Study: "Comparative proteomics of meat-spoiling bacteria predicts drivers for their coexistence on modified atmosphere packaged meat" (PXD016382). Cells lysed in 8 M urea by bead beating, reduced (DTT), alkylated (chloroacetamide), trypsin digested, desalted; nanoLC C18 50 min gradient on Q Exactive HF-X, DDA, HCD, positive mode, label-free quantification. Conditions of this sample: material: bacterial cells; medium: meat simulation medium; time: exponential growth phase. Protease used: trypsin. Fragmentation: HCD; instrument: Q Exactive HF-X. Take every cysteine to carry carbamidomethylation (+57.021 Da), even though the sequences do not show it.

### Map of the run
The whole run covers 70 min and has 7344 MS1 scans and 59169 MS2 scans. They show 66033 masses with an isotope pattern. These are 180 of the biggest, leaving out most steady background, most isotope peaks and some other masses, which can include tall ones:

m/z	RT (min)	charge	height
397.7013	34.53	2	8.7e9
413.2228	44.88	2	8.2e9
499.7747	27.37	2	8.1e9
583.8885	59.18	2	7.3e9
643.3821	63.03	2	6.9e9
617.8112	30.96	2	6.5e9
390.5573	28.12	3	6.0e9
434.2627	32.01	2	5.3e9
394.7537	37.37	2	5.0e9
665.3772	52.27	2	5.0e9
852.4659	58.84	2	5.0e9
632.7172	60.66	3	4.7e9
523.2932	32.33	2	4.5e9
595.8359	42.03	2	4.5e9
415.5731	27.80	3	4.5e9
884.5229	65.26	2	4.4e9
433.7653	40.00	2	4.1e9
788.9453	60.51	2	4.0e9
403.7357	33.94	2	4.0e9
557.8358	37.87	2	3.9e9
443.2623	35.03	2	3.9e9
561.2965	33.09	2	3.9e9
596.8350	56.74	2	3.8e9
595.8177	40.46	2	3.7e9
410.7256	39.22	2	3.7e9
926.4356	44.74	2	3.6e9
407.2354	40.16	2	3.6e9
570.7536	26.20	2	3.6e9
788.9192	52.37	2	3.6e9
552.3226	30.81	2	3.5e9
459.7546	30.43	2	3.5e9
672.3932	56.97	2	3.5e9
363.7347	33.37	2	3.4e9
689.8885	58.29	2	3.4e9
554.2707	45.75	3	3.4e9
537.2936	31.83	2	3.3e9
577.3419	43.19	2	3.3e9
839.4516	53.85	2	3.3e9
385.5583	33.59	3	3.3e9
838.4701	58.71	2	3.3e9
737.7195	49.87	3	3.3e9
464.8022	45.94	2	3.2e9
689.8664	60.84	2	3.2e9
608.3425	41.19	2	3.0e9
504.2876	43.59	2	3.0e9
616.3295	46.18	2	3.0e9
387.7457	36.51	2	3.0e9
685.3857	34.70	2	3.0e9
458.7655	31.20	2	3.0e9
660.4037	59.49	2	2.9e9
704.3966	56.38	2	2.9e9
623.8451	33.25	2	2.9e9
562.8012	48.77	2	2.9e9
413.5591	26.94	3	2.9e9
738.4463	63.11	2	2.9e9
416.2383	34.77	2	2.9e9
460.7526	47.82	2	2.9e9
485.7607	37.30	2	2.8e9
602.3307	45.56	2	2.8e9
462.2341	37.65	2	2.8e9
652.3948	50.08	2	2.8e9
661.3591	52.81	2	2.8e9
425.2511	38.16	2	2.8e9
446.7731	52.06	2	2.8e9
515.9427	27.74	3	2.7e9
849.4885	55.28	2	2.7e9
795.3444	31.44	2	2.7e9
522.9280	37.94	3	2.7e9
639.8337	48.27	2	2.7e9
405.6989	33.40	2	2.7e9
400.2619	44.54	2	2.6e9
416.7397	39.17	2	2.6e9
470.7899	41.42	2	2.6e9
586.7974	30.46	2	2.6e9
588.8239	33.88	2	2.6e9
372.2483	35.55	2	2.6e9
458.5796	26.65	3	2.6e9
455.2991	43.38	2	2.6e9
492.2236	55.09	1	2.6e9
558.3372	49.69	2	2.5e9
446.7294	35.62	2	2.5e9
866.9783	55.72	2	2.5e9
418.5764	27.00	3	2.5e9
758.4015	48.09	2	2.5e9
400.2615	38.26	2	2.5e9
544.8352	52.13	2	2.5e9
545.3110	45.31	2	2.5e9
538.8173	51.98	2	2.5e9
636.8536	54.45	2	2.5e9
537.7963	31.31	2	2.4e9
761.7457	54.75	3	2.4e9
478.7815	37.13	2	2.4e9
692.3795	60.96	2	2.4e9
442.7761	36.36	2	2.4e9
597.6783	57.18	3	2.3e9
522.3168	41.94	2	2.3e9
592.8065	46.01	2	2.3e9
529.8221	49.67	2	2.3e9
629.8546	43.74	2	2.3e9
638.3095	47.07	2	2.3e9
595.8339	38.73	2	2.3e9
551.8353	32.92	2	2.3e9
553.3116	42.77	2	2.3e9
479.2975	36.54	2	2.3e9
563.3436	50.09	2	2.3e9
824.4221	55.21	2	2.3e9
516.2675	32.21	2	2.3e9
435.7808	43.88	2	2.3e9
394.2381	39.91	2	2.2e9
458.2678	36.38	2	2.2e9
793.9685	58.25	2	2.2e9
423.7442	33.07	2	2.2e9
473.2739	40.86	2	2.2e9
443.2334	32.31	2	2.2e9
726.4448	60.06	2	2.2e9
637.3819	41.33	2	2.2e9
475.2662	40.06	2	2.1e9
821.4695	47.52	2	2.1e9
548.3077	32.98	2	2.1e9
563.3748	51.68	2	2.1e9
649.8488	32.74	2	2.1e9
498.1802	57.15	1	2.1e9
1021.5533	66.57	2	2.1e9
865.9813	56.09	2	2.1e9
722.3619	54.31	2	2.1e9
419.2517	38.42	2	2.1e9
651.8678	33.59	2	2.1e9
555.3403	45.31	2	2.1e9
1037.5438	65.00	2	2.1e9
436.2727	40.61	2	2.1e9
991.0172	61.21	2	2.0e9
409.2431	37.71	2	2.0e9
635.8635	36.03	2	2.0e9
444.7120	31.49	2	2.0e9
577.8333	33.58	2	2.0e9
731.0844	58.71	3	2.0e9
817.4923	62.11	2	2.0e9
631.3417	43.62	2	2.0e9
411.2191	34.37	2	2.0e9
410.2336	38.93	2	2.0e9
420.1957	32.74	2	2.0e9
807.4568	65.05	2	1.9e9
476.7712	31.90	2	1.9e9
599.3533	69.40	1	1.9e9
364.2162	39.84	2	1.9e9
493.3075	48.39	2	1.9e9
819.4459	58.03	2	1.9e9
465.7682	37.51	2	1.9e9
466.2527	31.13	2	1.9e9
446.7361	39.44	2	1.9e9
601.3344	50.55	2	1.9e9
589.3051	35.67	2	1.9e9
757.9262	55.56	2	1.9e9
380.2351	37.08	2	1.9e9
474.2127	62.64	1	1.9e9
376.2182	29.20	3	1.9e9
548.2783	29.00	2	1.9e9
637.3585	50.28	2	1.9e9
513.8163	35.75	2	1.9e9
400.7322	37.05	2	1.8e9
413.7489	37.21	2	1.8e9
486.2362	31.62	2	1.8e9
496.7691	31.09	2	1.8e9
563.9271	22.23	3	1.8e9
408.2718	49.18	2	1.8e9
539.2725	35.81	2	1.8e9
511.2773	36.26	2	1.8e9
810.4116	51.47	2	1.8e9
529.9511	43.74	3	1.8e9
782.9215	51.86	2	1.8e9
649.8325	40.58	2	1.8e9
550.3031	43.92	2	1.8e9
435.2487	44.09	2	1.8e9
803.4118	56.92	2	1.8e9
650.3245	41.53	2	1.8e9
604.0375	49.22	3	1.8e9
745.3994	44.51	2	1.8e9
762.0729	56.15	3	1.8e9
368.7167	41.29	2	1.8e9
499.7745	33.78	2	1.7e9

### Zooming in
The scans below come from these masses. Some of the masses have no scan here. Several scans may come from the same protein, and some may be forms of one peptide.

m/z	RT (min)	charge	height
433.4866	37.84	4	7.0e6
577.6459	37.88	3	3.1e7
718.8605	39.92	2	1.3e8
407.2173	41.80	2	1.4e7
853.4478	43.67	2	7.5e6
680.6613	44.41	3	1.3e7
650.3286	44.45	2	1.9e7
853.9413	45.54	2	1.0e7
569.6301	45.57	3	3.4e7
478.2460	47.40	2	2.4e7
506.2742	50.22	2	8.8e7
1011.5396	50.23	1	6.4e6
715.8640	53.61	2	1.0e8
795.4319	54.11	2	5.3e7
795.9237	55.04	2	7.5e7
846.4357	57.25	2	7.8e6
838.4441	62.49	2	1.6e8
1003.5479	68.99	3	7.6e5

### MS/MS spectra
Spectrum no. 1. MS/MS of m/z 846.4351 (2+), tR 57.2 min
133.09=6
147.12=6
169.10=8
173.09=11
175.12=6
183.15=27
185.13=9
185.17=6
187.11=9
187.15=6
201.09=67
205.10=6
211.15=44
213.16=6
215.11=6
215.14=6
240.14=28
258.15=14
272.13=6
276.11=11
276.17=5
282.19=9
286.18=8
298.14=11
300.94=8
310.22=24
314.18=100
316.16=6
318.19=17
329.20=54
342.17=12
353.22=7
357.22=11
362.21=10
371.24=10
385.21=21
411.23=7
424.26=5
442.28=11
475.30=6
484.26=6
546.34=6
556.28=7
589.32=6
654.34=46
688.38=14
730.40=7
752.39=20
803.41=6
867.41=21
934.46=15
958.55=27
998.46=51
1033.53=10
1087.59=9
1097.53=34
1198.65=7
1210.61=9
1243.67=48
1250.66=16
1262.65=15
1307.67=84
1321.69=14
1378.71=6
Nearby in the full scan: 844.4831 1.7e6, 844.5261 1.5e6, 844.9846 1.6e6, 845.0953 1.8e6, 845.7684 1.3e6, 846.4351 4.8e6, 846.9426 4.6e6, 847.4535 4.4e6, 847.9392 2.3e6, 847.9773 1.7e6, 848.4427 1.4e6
Match: AELAPLVMDYM[+15.9949]IPGR
ID confidence: probable
Marked peaks:
175.12 → y1
329.20 → y3
442.28 → y4
589.32 → y5
752.39 → y6
867.41 → y7
998.46 → y8
1097.53 → y9
1210.61 → y10
1307.67 → y11
654.34 → y11^2
1378.71 → y12
201.09 → b2
314.18 → b3
385.21 → b4
803.41 → y7-64
934.46 → y8-64
1033.53 → y9-64
1243.67 → y11-64
173.09 → a2
286.18 → a3
357.22 → a4
169.10 → internal-AP
183.15 → internal-PL-28
185.13 → internal-LA
185.17 → internal-LV-28
211.15 → internal-PL
213.16 → internal-LV
282.19 → internal-LAP
310.22 → internal-PLV
411.23 → internal-ELAP
556.28 → internal-PLVMD

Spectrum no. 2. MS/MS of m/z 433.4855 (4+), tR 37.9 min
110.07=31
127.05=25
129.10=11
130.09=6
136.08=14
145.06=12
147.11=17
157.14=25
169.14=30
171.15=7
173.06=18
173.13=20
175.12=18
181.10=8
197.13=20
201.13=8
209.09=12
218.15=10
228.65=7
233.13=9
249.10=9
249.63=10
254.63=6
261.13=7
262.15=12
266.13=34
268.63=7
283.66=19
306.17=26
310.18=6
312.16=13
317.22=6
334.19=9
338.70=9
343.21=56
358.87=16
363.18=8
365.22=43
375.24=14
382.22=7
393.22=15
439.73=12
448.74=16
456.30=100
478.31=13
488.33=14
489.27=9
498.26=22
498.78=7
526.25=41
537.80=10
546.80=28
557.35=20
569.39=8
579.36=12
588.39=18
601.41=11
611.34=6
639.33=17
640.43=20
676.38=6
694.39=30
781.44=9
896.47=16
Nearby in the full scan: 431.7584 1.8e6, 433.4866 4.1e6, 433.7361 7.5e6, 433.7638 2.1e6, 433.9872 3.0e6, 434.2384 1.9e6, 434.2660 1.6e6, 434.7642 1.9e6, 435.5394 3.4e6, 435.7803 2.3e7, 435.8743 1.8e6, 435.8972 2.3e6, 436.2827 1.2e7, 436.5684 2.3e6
Match: AGHPYIPVDSHTPLAR
ID confidence: confident
Marked peaks:
175.12 → y1
456.30 → y4
228.65 → y4^2
557.35 → y5
781.44 → y7
896.47 → y8
448.74 → y8^2
546.80 → y10^2
489.27 → y13^3
266.13 → b3
363.18 → b4
526.25 → b5
639.33 → b6
338.70 → y6-18^2
382.22 → y7-18^2
439.73 → y8-18^2
537.80 → y10-18^2
611.34 → a6
169.14 → internal-PV-28
197.13 → internal-PV
233.13 → internal-PY-28
261.13 → internal-PY
312.16 → internal-PVD
110.07 → imm H
136.08 → imm Y

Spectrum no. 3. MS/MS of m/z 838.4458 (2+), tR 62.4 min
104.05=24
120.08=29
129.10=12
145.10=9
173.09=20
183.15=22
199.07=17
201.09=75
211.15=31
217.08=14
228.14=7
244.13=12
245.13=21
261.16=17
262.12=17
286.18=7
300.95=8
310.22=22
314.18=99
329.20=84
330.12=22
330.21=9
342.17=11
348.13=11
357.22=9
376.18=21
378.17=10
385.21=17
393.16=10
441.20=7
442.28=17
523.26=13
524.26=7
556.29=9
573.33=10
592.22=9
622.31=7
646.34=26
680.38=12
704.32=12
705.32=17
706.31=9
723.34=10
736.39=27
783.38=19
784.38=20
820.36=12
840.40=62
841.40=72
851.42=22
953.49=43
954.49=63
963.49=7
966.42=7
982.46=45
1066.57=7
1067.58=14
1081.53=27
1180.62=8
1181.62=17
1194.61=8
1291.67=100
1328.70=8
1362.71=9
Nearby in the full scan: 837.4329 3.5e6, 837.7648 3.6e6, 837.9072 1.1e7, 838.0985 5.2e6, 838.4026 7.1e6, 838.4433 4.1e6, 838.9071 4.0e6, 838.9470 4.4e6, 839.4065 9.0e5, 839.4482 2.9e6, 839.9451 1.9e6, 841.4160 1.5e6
Relative to scan 1, the neutral mass is about 15.98 Da lighter. Shared peaks include that scan's b2, b3, b4, y3 and y4. Shifted by that mass: scan 1's y6 to 736.39, y7 to 851.42, y8 to 982.46, y9 to 1081.53, y10 to 1194.61.
Match: AELAPLVMDYMIPGR
ID confidence: confident
Marked peaks:
329.20 → y3
442.28 → y4
573.33 → y5
736.39 → y6
851.42 → y7
982.46 → y8
1081.53 → y9
1194.61 → y10
1291.67 → y11
646.34 → y11^2
1362.71 → y12
201.09 → b2
314.18 → b3
385.21 → b4
173.09 → a2
286.18 → a3
357.22 → a4
183.15 → internal-PL-28
211.15 → internal-PL
310.22 → internal-PLV
556.29 → internal-PLVMD
104.05 → imm M
Likely interfering peptide: ESMFNIIGPYFDGGK (2+), giving b2 217.08, y3 261.16, b3 348.13, y5 523.26, y7 783.38, y8 840.40, y9 953.49, y10 1066.57, y11 1180.62

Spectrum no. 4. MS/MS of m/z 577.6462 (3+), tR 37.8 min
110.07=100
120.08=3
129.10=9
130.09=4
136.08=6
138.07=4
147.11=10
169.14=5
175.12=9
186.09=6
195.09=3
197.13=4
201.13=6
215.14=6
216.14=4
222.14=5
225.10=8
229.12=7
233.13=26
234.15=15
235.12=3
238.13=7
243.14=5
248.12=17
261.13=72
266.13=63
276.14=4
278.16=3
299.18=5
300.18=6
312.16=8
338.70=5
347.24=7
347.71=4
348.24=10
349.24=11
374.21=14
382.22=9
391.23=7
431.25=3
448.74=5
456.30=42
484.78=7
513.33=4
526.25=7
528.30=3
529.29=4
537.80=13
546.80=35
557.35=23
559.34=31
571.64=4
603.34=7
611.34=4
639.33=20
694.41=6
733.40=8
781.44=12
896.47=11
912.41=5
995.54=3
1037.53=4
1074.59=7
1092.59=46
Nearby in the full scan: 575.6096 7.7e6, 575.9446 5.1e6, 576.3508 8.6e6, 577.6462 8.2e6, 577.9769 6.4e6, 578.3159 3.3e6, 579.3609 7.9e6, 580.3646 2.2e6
Same neutral mass as scan 2, in a different charge state and at about the same time. Recurring here: that scan's b6, y1, y4, y5, y7, y8, y8^2 and y10^2.
Match: AGHPYIPVDSHTPLAR
ID confidence: confident
Marked peaks:
175.12 → y1
456.30 → y4
557.35 → y5
694.41 → y6
347.71 → y6^2
781.44 → y7
391.23 → y7^2
896.47 → y8
448.74 → y8^2
995.54 → y9
1092.59 → y10
546.80 → y10^2
603.34 → y11^2
733.40 → y13^2
266.13 → b3
526.25 → b5
639.33 → b6
338.70 → y6-18^2
382.22 → y7-18^2
1074.59 → y10-18
537.80 → y10-18^2
248.12 → b3-18
238.13 → a3
611.34 → a6
571.64 → p-18^3
169.14 → internal-PV-28
195.09 → internal-GH
197.13 → internal-PV
225.10 → internal-SH
233.13 → internal-PY-28
235.12 → internal-HP
261.13 → internal-PY
312.16 → internal-PVD
374.21 → internal-PYI
110.07 → imm H
136.08 → imm Y

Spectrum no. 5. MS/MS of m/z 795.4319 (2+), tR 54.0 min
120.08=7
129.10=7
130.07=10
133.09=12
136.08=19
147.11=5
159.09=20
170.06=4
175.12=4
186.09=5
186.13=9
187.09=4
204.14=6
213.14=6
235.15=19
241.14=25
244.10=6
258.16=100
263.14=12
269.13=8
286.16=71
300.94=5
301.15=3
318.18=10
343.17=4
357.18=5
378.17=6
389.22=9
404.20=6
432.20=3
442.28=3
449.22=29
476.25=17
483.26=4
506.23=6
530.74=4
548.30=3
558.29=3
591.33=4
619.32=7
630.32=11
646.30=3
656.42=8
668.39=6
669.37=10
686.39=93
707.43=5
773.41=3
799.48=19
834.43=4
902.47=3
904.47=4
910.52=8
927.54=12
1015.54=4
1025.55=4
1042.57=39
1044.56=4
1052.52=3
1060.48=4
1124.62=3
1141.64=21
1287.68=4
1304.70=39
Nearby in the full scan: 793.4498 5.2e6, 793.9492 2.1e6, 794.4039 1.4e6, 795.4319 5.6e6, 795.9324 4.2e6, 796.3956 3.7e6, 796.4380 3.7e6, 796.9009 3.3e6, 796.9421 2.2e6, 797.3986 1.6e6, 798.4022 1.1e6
Match: WVYVDQLPLSANGK
ID confidence: confident
Marked peaks:
147.11 → y1
204.14 → y2
318.18 → y3
389.22 → y4
476.25 → y5
686.39 → y7
799.48 → y8
927.54 → y9
1042.57 → y10
1141.64 → y11
1304.70 → y12
286.16 → b2
449.22 → b3
548.30 → b4
904.47 → b7
129.10 → y1-18
301.15 → y3-17
668.39 → y7-18
669.37 → y7-17
910.52 → y9-17
1124.62 → y11-17
1287.68 → y12-17
258.16 → a2
186.09 → internal-AN
235.15 → internal-VY-28
244.10 → internal-DQ
263.14 → internal-VY
343.17 → internal-VDQ
357.18 → internal-DQL
378.17 → internal-YVD
483.26 → internal-PLSAN
506.23 → internal-YVDQ
136.08 → imm Y
159.09 → imm W

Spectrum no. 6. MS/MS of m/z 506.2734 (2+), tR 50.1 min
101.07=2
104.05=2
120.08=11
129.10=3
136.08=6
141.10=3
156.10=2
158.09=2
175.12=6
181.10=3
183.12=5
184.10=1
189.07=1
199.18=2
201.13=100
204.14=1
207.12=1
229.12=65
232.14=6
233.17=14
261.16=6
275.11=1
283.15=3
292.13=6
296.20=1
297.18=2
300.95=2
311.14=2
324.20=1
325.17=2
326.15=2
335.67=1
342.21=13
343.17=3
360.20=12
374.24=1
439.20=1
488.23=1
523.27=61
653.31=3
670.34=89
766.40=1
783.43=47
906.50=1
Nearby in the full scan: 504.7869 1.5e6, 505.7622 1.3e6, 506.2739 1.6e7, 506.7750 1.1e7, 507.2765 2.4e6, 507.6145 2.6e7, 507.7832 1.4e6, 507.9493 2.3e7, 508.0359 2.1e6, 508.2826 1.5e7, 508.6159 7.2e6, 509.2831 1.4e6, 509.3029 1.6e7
Match: DLLFYQGR
ID confidence: confident
Marked peaks:
175.12 → y1
232.14 → y2
360.20 → y3
523.27 → y4
670.34 → y5
335.67 → y5^2
783.43 → y6
229.12 → b2
342.21 → b3
158.09 → y1-17
653.31 → y5-17
766.40 → y6-17
324.20 → b3-18
201.13 → a2
233.17 → internal-LF-28
261.16 → internal-LF
283.15 → internal-FY-28
292.13 → internal-YQ
311.14 → internal-FY
439.20 → internal-FYQ
101.07 → imm Q
120.08 → imm F
136.08 → imm Y

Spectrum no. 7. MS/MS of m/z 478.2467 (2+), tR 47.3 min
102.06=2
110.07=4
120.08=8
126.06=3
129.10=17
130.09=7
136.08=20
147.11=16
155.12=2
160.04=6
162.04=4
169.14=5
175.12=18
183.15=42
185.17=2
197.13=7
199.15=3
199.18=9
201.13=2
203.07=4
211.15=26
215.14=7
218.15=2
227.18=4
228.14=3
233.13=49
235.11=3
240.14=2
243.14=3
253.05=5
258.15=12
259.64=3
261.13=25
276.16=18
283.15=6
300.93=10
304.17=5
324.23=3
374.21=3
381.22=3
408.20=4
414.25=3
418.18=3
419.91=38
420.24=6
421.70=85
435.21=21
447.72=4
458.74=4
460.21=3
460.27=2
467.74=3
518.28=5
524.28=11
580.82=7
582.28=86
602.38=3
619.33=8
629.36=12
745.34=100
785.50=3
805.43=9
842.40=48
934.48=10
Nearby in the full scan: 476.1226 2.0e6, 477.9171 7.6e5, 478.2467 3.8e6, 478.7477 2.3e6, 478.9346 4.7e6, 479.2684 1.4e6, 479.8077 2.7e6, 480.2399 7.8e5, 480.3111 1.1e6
Match: LPYFMER
ID confidence: confident
Marked peaks:
175.12 → y1
304.17 → y2
435.21 → y3
582.28 → y4
745.34 → y5
842.40 → y6
421.70 → y6^2
211.15 → b2
374.21 → b3
418.18 → y3-17
183.15 → a2
233.13 → internal-PY-28
261.13 → internal-PY
408.20 → internal-PYF
102.06 → imm E
120.08 → imm F
136.08 → imm Y

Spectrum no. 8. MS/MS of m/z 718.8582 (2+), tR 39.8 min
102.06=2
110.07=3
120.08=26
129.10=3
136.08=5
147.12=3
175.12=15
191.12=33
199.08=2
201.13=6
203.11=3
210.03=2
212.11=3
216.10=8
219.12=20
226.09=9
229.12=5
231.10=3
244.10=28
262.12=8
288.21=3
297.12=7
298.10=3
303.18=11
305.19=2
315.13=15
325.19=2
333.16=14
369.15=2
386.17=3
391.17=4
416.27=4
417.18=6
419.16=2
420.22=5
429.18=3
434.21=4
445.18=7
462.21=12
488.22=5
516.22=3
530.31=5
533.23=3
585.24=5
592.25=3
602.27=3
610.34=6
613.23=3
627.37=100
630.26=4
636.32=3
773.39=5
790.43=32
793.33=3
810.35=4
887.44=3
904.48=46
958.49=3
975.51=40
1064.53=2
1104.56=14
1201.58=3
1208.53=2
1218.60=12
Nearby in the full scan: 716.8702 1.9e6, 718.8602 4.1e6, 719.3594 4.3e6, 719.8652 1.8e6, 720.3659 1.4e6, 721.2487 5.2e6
Match: AFNEANYPNLQR
ID confidence: confident
Marked peaks:
175.12 → y1
303.18 → y2
416.27 → y3
530.31 → y4
627.37 → y5
790.43 → y6
904.48 → y7
975.51 → y8
1104.56 → y9
1218.60 → y10
219.12 → b2
333.16 → b3
462.21 → b4
810.35 → b7
610.34 → y5-17
887.44 → y7-17
958.49 → y8-17
1201.58 → y10-17
445.18 → b4-17
516.22 → b5-17
630.26 → b6-17
793.33 → b7-17
191.12 → a2
434.21 → a4
212.11 → internal-PN
216.10 → internal-NE-28
226.09 → internal-NE-18
244.10 → internal-NE
262.12 → internal-FN
297.12 → internal-NEA-18
315.13 → internal-NEA
325.19 → internal-PNL
391.17 → internal-FNE
429.18 → internal-NEAN
102.06 → imm E
120.08 → imm F
136.08 → imm Y

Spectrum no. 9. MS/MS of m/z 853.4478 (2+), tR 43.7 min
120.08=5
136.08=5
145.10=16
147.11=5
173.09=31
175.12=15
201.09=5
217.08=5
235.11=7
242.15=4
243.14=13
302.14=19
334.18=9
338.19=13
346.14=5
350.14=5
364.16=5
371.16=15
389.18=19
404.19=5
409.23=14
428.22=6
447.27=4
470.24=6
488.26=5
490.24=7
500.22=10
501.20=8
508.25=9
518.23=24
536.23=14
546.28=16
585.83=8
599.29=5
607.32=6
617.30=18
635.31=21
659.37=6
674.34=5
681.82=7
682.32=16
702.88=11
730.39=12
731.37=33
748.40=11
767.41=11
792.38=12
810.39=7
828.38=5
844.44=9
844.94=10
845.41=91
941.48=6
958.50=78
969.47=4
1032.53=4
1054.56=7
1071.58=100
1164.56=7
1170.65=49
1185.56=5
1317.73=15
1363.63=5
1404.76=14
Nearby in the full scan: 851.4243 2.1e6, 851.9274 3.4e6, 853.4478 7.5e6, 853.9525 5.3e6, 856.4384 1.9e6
Match: TAESFVLINGQHAYR
ID confidence: confident
Marked peaks:
175.12 → y1
338.19 → y2
409.23 → y3
546.28 → y4
674.34 → y5
731.37 → y6
845.41 → y7
958.50 → y8
1071.58 → y9
1170.65 → y10
585.83 → y10^2
1317.73 → y11
659.37 → y11^2
1404.76 → y12
702.88 → y12^2
767.41 → y13^2
173.09 → b2
302.14 → b3
635.31 → b6
748.40 → b7
828.38 → y7-17
941.48 → y8-17
1054.56 → y9-17
371.16 → b4-18
518.23 → b5-18
617.30 → b6-18
730.39 → b7-18
145.10 → a2
607.32 → a6
844.44 → p-18^2
844.94 → p-17^2
201.09 → internal-AE
217.08 → internal-ES
235.11 → internal-SF
334.18 → internal-SFV
346.14 → internal-ESF-18
364.16 → internal-ESF
447.27 → internal-SFVL
120.08 → imm F
136.08 → imm Y

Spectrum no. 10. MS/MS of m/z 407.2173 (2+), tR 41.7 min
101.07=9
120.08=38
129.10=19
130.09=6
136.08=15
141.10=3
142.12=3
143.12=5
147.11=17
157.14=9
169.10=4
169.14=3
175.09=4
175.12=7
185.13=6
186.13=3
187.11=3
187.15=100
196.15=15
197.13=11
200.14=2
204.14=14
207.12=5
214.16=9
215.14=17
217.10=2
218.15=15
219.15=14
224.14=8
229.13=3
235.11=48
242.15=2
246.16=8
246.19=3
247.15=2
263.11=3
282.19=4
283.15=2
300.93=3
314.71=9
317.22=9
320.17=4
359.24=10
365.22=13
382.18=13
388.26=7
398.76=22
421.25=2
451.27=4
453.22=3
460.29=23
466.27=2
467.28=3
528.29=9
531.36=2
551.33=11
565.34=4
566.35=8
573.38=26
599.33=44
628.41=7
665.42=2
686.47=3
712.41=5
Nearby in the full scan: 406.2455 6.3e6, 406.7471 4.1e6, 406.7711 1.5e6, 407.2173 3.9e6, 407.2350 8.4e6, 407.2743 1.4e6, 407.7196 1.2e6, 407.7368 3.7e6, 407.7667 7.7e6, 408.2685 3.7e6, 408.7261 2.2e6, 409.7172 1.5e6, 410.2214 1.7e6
Match: DFYAIGK
ID confidence: confident
Marked peaks:
147.11 → y1
204.14 → y2
317.22 → y3
388.26 → y4
551.33 → y5
263.11 → b2
129.10 → y1-18
130.09 → y1-17
186.13 → y2-18
187.11 → y2-17
235.11 → a2
242.15 → internal-AIG
382.18 → internal-FYA
120.08 → imm F
136.08 → imm Y
Likely interfering peptide: TLAYFAK (2+), giving b2 215.14, y2 218.15, y3 365.22, y4 528.29, y5 599.33, y6 712.41

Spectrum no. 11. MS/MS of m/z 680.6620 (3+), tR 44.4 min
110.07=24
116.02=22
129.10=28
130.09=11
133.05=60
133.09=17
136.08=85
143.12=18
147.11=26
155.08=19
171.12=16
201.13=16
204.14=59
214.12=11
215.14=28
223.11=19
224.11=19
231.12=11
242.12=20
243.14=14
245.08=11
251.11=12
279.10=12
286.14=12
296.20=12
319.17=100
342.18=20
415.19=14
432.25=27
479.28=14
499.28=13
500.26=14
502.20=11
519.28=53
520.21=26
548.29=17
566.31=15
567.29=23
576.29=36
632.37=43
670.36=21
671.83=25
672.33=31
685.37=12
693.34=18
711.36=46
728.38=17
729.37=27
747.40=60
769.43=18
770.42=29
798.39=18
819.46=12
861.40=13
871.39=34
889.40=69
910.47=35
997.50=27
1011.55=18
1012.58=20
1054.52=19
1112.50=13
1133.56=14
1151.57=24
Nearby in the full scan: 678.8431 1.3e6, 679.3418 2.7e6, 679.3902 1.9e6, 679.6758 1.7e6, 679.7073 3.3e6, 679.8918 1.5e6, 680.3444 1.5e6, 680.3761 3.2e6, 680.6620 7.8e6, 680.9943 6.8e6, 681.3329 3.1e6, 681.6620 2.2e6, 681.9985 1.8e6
Match: EIVHSYCPGSYDLSIN[+0.9840]GK
ID confidence: confident
Marked peaks:
147.11 → y1
204.14 → y2
319.17 → y3
432.25 → y4
519.28 → y5
632.37 → y6
747.40 → y7
910.47 → y8
997.50 → y9
1054.52 → y10
1151.57 → y11
576.29 → y11^2
243.14 → b2
566.31 → b5
889.40 → b7
861.40 → b15^2
129.10 → y1-18
130.09 → y1-17
1133.56 → y11-18
567.29 → y11-18^2
548.29 → b5-18
711.36 → b6-18
871.39 → b7-18
1112.50 → b10-18
215.14 → a2
155.08 → internal-PG
201.13 → internal-LS
223.11 → internal-SY-28
224.11 → internal-PGS-18
242.12 → internal-PGS
251.11 → internal-SY
279.10 → internal-YD
286.14 → internal-IN[+0.9840]G
110.07 → imm H
133.05 → imm C(cam)
136.08 → imm Y

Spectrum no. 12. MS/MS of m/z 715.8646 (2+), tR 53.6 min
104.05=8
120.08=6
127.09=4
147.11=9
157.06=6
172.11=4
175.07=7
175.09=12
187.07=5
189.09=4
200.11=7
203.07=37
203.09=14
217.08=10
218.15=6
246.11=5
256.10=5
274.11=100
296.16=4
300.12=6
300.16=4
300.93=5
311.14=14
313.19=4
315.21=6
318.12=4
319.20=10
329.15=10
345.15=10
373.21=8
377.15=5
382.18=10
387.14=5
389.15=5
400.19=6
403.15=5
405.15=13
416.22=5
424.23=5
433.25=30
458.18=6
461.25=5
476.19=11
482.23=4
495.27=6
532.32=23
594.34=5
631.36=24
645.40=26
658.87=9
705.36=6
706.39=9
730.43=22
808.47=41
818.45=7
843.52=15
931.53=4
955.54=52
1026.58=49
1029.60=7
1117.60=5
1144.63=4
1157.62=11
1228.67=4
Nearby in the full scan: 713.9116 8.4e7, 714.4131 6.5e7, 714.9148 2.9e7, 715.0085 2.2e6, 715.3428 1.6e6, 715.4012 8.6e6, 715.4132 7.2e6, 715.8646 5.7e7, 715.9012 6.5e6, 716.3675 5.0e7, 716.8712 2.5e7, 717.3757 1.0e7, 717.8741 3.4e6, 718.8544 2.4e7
Match: SDAMAFYLVNTAK
ID confidence: confident
Marked peaks:
147.11 → y1
218.15 → y2
319.20 → y3
433.25 → y4
532.32 → y5
645.40 → y6
808.47 → y7
955.54 → y8
1026.58 → y9
1157.62 → y10
203.07 → b2
274.11 → b3
405.15 → b4
476.19 → b5
416.22 → y4-17
256.10 → b3-18
387.14 → b4-18
458.18 → b5-18
175.07 → a2
246.11 → a3
377.15 → a4
175.09 → internal-AM-28
187.07 → internal-DA
203.09 → internal-AM
311.14 → internal-FY
318.12 → internal-DAM
382.18 → internal-AFY
389.15 → internal-DAMA
424.23 → internal-FYL
495.27 → internal-AFYL
104.05 → imm M
120.08 → imm F

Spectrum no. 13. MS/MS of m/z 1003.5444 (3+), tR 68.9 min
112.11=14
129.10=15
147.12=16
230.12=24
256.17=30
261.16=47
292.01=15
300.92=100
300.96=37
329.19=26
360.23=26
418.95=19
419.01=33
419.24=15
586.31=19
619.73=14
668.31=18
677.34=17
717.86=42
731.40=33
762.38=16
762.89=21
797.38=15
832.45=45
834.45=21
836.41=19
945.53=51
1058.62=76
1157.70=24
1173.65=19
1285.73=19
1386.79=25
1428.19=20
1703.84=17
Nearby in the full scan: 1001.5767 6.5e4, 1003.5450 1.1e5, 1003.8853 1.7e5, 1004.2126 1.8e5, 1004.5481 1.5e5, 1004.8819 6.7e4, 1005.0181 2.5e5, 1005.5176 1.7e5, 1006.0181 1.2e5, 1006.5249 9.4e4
Match: AAIYNTYGPTEATVAVTQVLITEEIVNK
ID confidence: probable
Marked peaks:
147.12 → y1
261.16 → y2
360.23 → y3
731.40 → y6
832.45 → y7
945.53 → y8
1058.62 → y9
1157.70 → y10
1285.73 → y11
1386.79 → y12
256.17 → b3
419.24 → b4
797.38 → b7
129.10 → y1-18
836.41 → b8-18
230.12 → internal-TQ
329.19 → internal-VTQ

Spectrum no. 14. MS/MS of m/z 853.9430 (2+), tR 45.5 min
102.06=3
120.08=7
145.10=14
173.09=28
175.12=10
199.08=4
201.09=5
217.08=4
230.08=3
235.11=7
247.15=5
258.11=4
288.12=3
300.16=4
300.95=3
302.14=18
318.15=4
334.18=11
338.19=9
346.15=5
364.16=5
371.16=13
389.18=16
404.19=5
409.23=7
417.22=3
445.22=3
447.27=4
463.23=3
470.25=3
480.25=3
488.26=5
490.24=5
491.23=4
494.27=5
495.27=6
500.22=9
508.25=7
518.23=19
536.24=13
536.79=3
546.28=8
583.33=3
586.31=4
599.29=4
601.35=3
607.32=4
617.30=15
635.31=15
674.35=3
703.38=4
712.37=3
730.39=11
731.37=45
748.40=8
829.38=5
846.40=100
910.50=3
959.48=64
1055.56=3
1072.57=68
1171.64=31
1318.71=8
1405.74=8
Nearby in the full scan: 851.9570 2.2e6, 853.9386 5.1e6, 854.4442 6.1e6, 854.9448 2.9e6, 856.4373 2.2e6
Compared with scan 9, this peptide measures about 0.99 Da heavier. The peaks in common include scan 9's b6, b7, y1, y2, y3, y4, y5 and y6. Moved by the same mass: that scan's y7 to 846.40, y8 to 959.48, y9 to 1072.57, y10 to 1171.64, y11 to 1318.71.
Match: TAESFVLIN[+0.9840]GQHAYR
ID confidence: confident
Marked peaks:
175.12 → y1
338.19 → y2
409.23 → y3
546.28 → y4
674.35 → y5
731.37 → y6
846.40 → y7
959.48 → y8
480.25 → y8^2
1072.57 → y9
536.79 → y9^2
1171.64 → y10
1318.71 → y11
1405.74 → y12
703.38 → y12^2
173.09 → b2
302.14 → b3
536.24 → b5
635.31 → b6
748.40 → b7
829.38 → y7-17
371.16 → b4-18
518.23 → b5-18
617.30 → b6-18
730.39 → b7-18
145.10 → a2
508.25 → a5
607.32 → a6
199.08 → internal-ES-18
201.09 → internal-AE
217.08 → internal-ES
235.11 → internal-SF
247.15 → internal-FV
288.12 → internal-AES
334.18 → internal-SFV
346.15 → internal-ESF-18
364.16 → internal-ESF
447.27 → internal-SFVL
102.06 → imm E
120.08 → imm F

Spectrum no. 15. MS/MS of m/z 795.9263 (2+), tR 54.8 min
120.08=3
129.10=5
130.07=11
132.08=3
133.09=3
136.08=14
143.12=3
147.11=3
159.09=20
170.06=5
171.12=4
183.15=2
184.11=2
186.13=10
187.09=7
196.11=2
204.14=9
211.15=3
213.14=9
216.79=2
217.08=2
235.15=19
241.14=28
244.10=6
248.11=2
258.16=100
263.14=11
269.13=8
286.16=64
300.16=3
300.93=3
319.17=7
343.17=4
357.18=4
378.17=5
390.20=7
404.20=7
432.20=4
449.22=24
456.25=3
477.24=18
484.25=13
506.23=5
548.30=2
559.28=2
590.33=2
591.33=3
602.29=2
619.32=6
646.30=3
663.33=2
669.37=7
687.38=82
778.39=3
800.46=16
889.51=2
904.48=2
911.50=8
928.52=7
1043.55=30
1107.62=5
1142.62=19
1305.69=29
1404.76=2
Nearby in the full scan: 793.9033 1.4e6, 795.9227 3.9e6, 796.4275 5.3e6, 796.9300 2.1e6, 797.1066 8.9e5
Compared with scan 5, this peptide measures about 0.99 Da heavier. Recurring here: scan 5's b2, b3, b7, y1 and y2. Shifted by that mass: that scan's y3 to 319.17, y4 to 390.20, y5 to 477.24, y7 to 687.38, y8 to 800.46.
Match: WVYVDQLPLSAN[+0.9840]GK
ID confidence: confident
Marked peaks:
147.11 → y1
204.14 → y2
319.17 → y3
390.20 → y4
477.24 → y5
590.33 → y6
687.38 → y7
800.46 → y8
928.52 → y9
1043.55 → y10
1142.62 → y11
1305.69 → y12
1404.76 → y13
286.16 → b2
449.22 → b3
663.33 → b5
904.48 → b7
129.10 → y1-18
669.37 → y7-18
911.50 → y9-17
456.25 → y9-17^2
258.16 → a2
183.15 → internal-LP-28
211.15 → internal-LP
235.15 → internal-VY-28
244.10 → internal-DQ
263.14 → internal-VY
343.17 → internal-VDQ
357.18 → internal-DQL
378.17 → internal-YVD
484.25 → internal-PLSAN[+0.9840]
506.23 → internal-YVDQ
136.08 → imm Y
159.09 → imm W

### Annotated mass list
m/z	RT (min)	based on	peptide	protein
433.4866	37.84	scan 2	AGHPYIPVDSHTPLAR	dltA
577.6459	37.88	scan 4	AGHPYIPVDSHTPLAR	dltA
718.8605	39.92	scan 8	AFNEANYPNLQR	dltA
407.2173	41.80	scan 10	DFYAIGK	lipL
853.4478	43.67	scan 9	TAESFVLINGQHAYR	dltA
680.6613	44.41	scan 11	EIVHSYCPGSYDLSIN[+0.9840]GK	lipL
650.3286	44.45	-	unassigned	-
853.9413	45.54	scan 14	TAESFVLIN[+0.9840]GQHAYR	dltA
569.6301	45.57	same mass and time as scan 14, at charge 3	TAESFVLIN[+0.9840]GQHAYR	dltA
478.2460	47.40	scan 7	LPYFMER	lipL
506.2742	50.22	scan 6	DLLFYQGR	dltA
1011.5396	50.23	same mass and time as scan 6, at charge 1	DLLFYQGR	dltA
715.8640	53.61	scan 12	SDAMAFYLVNTAK	dltA
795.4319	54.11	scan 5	WVYVDQLPLSANGK	dltA
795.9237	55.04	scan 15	WVYVDQLPLSAN[+0.9840]GK	dltA
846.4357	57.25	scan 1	AELAPLVMDYM[+15.9949]IPGR	dltA
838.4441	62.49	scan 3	AELAPLVMDYMIPGR	dltA
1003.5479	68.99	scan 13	AAIYNTYGPTEATVAVTQVLITEEIVNK	dltA

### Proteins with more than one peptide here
- Scans 1, 2, 3, 4, 5, 6, 8, 9, 12, 13, 14 and 15: 8 peptides of D-alanine--D-alanyl carrier protein ligase (dltA, A0A1D2LZF9). These scans cover residues 36-48, 75-90, 255-266, 289-316, 367-381, 391-398 and 465-493 of its 505 residues.
- Scans 7, 10 and 11: 3 peptides of Octanoyl-[GcvH]:protein N-octanoyltransferase (lipL, A0A2X0QNN1). These scans cover residues 141-158, 193-199 and 255-261 of its 272 residues.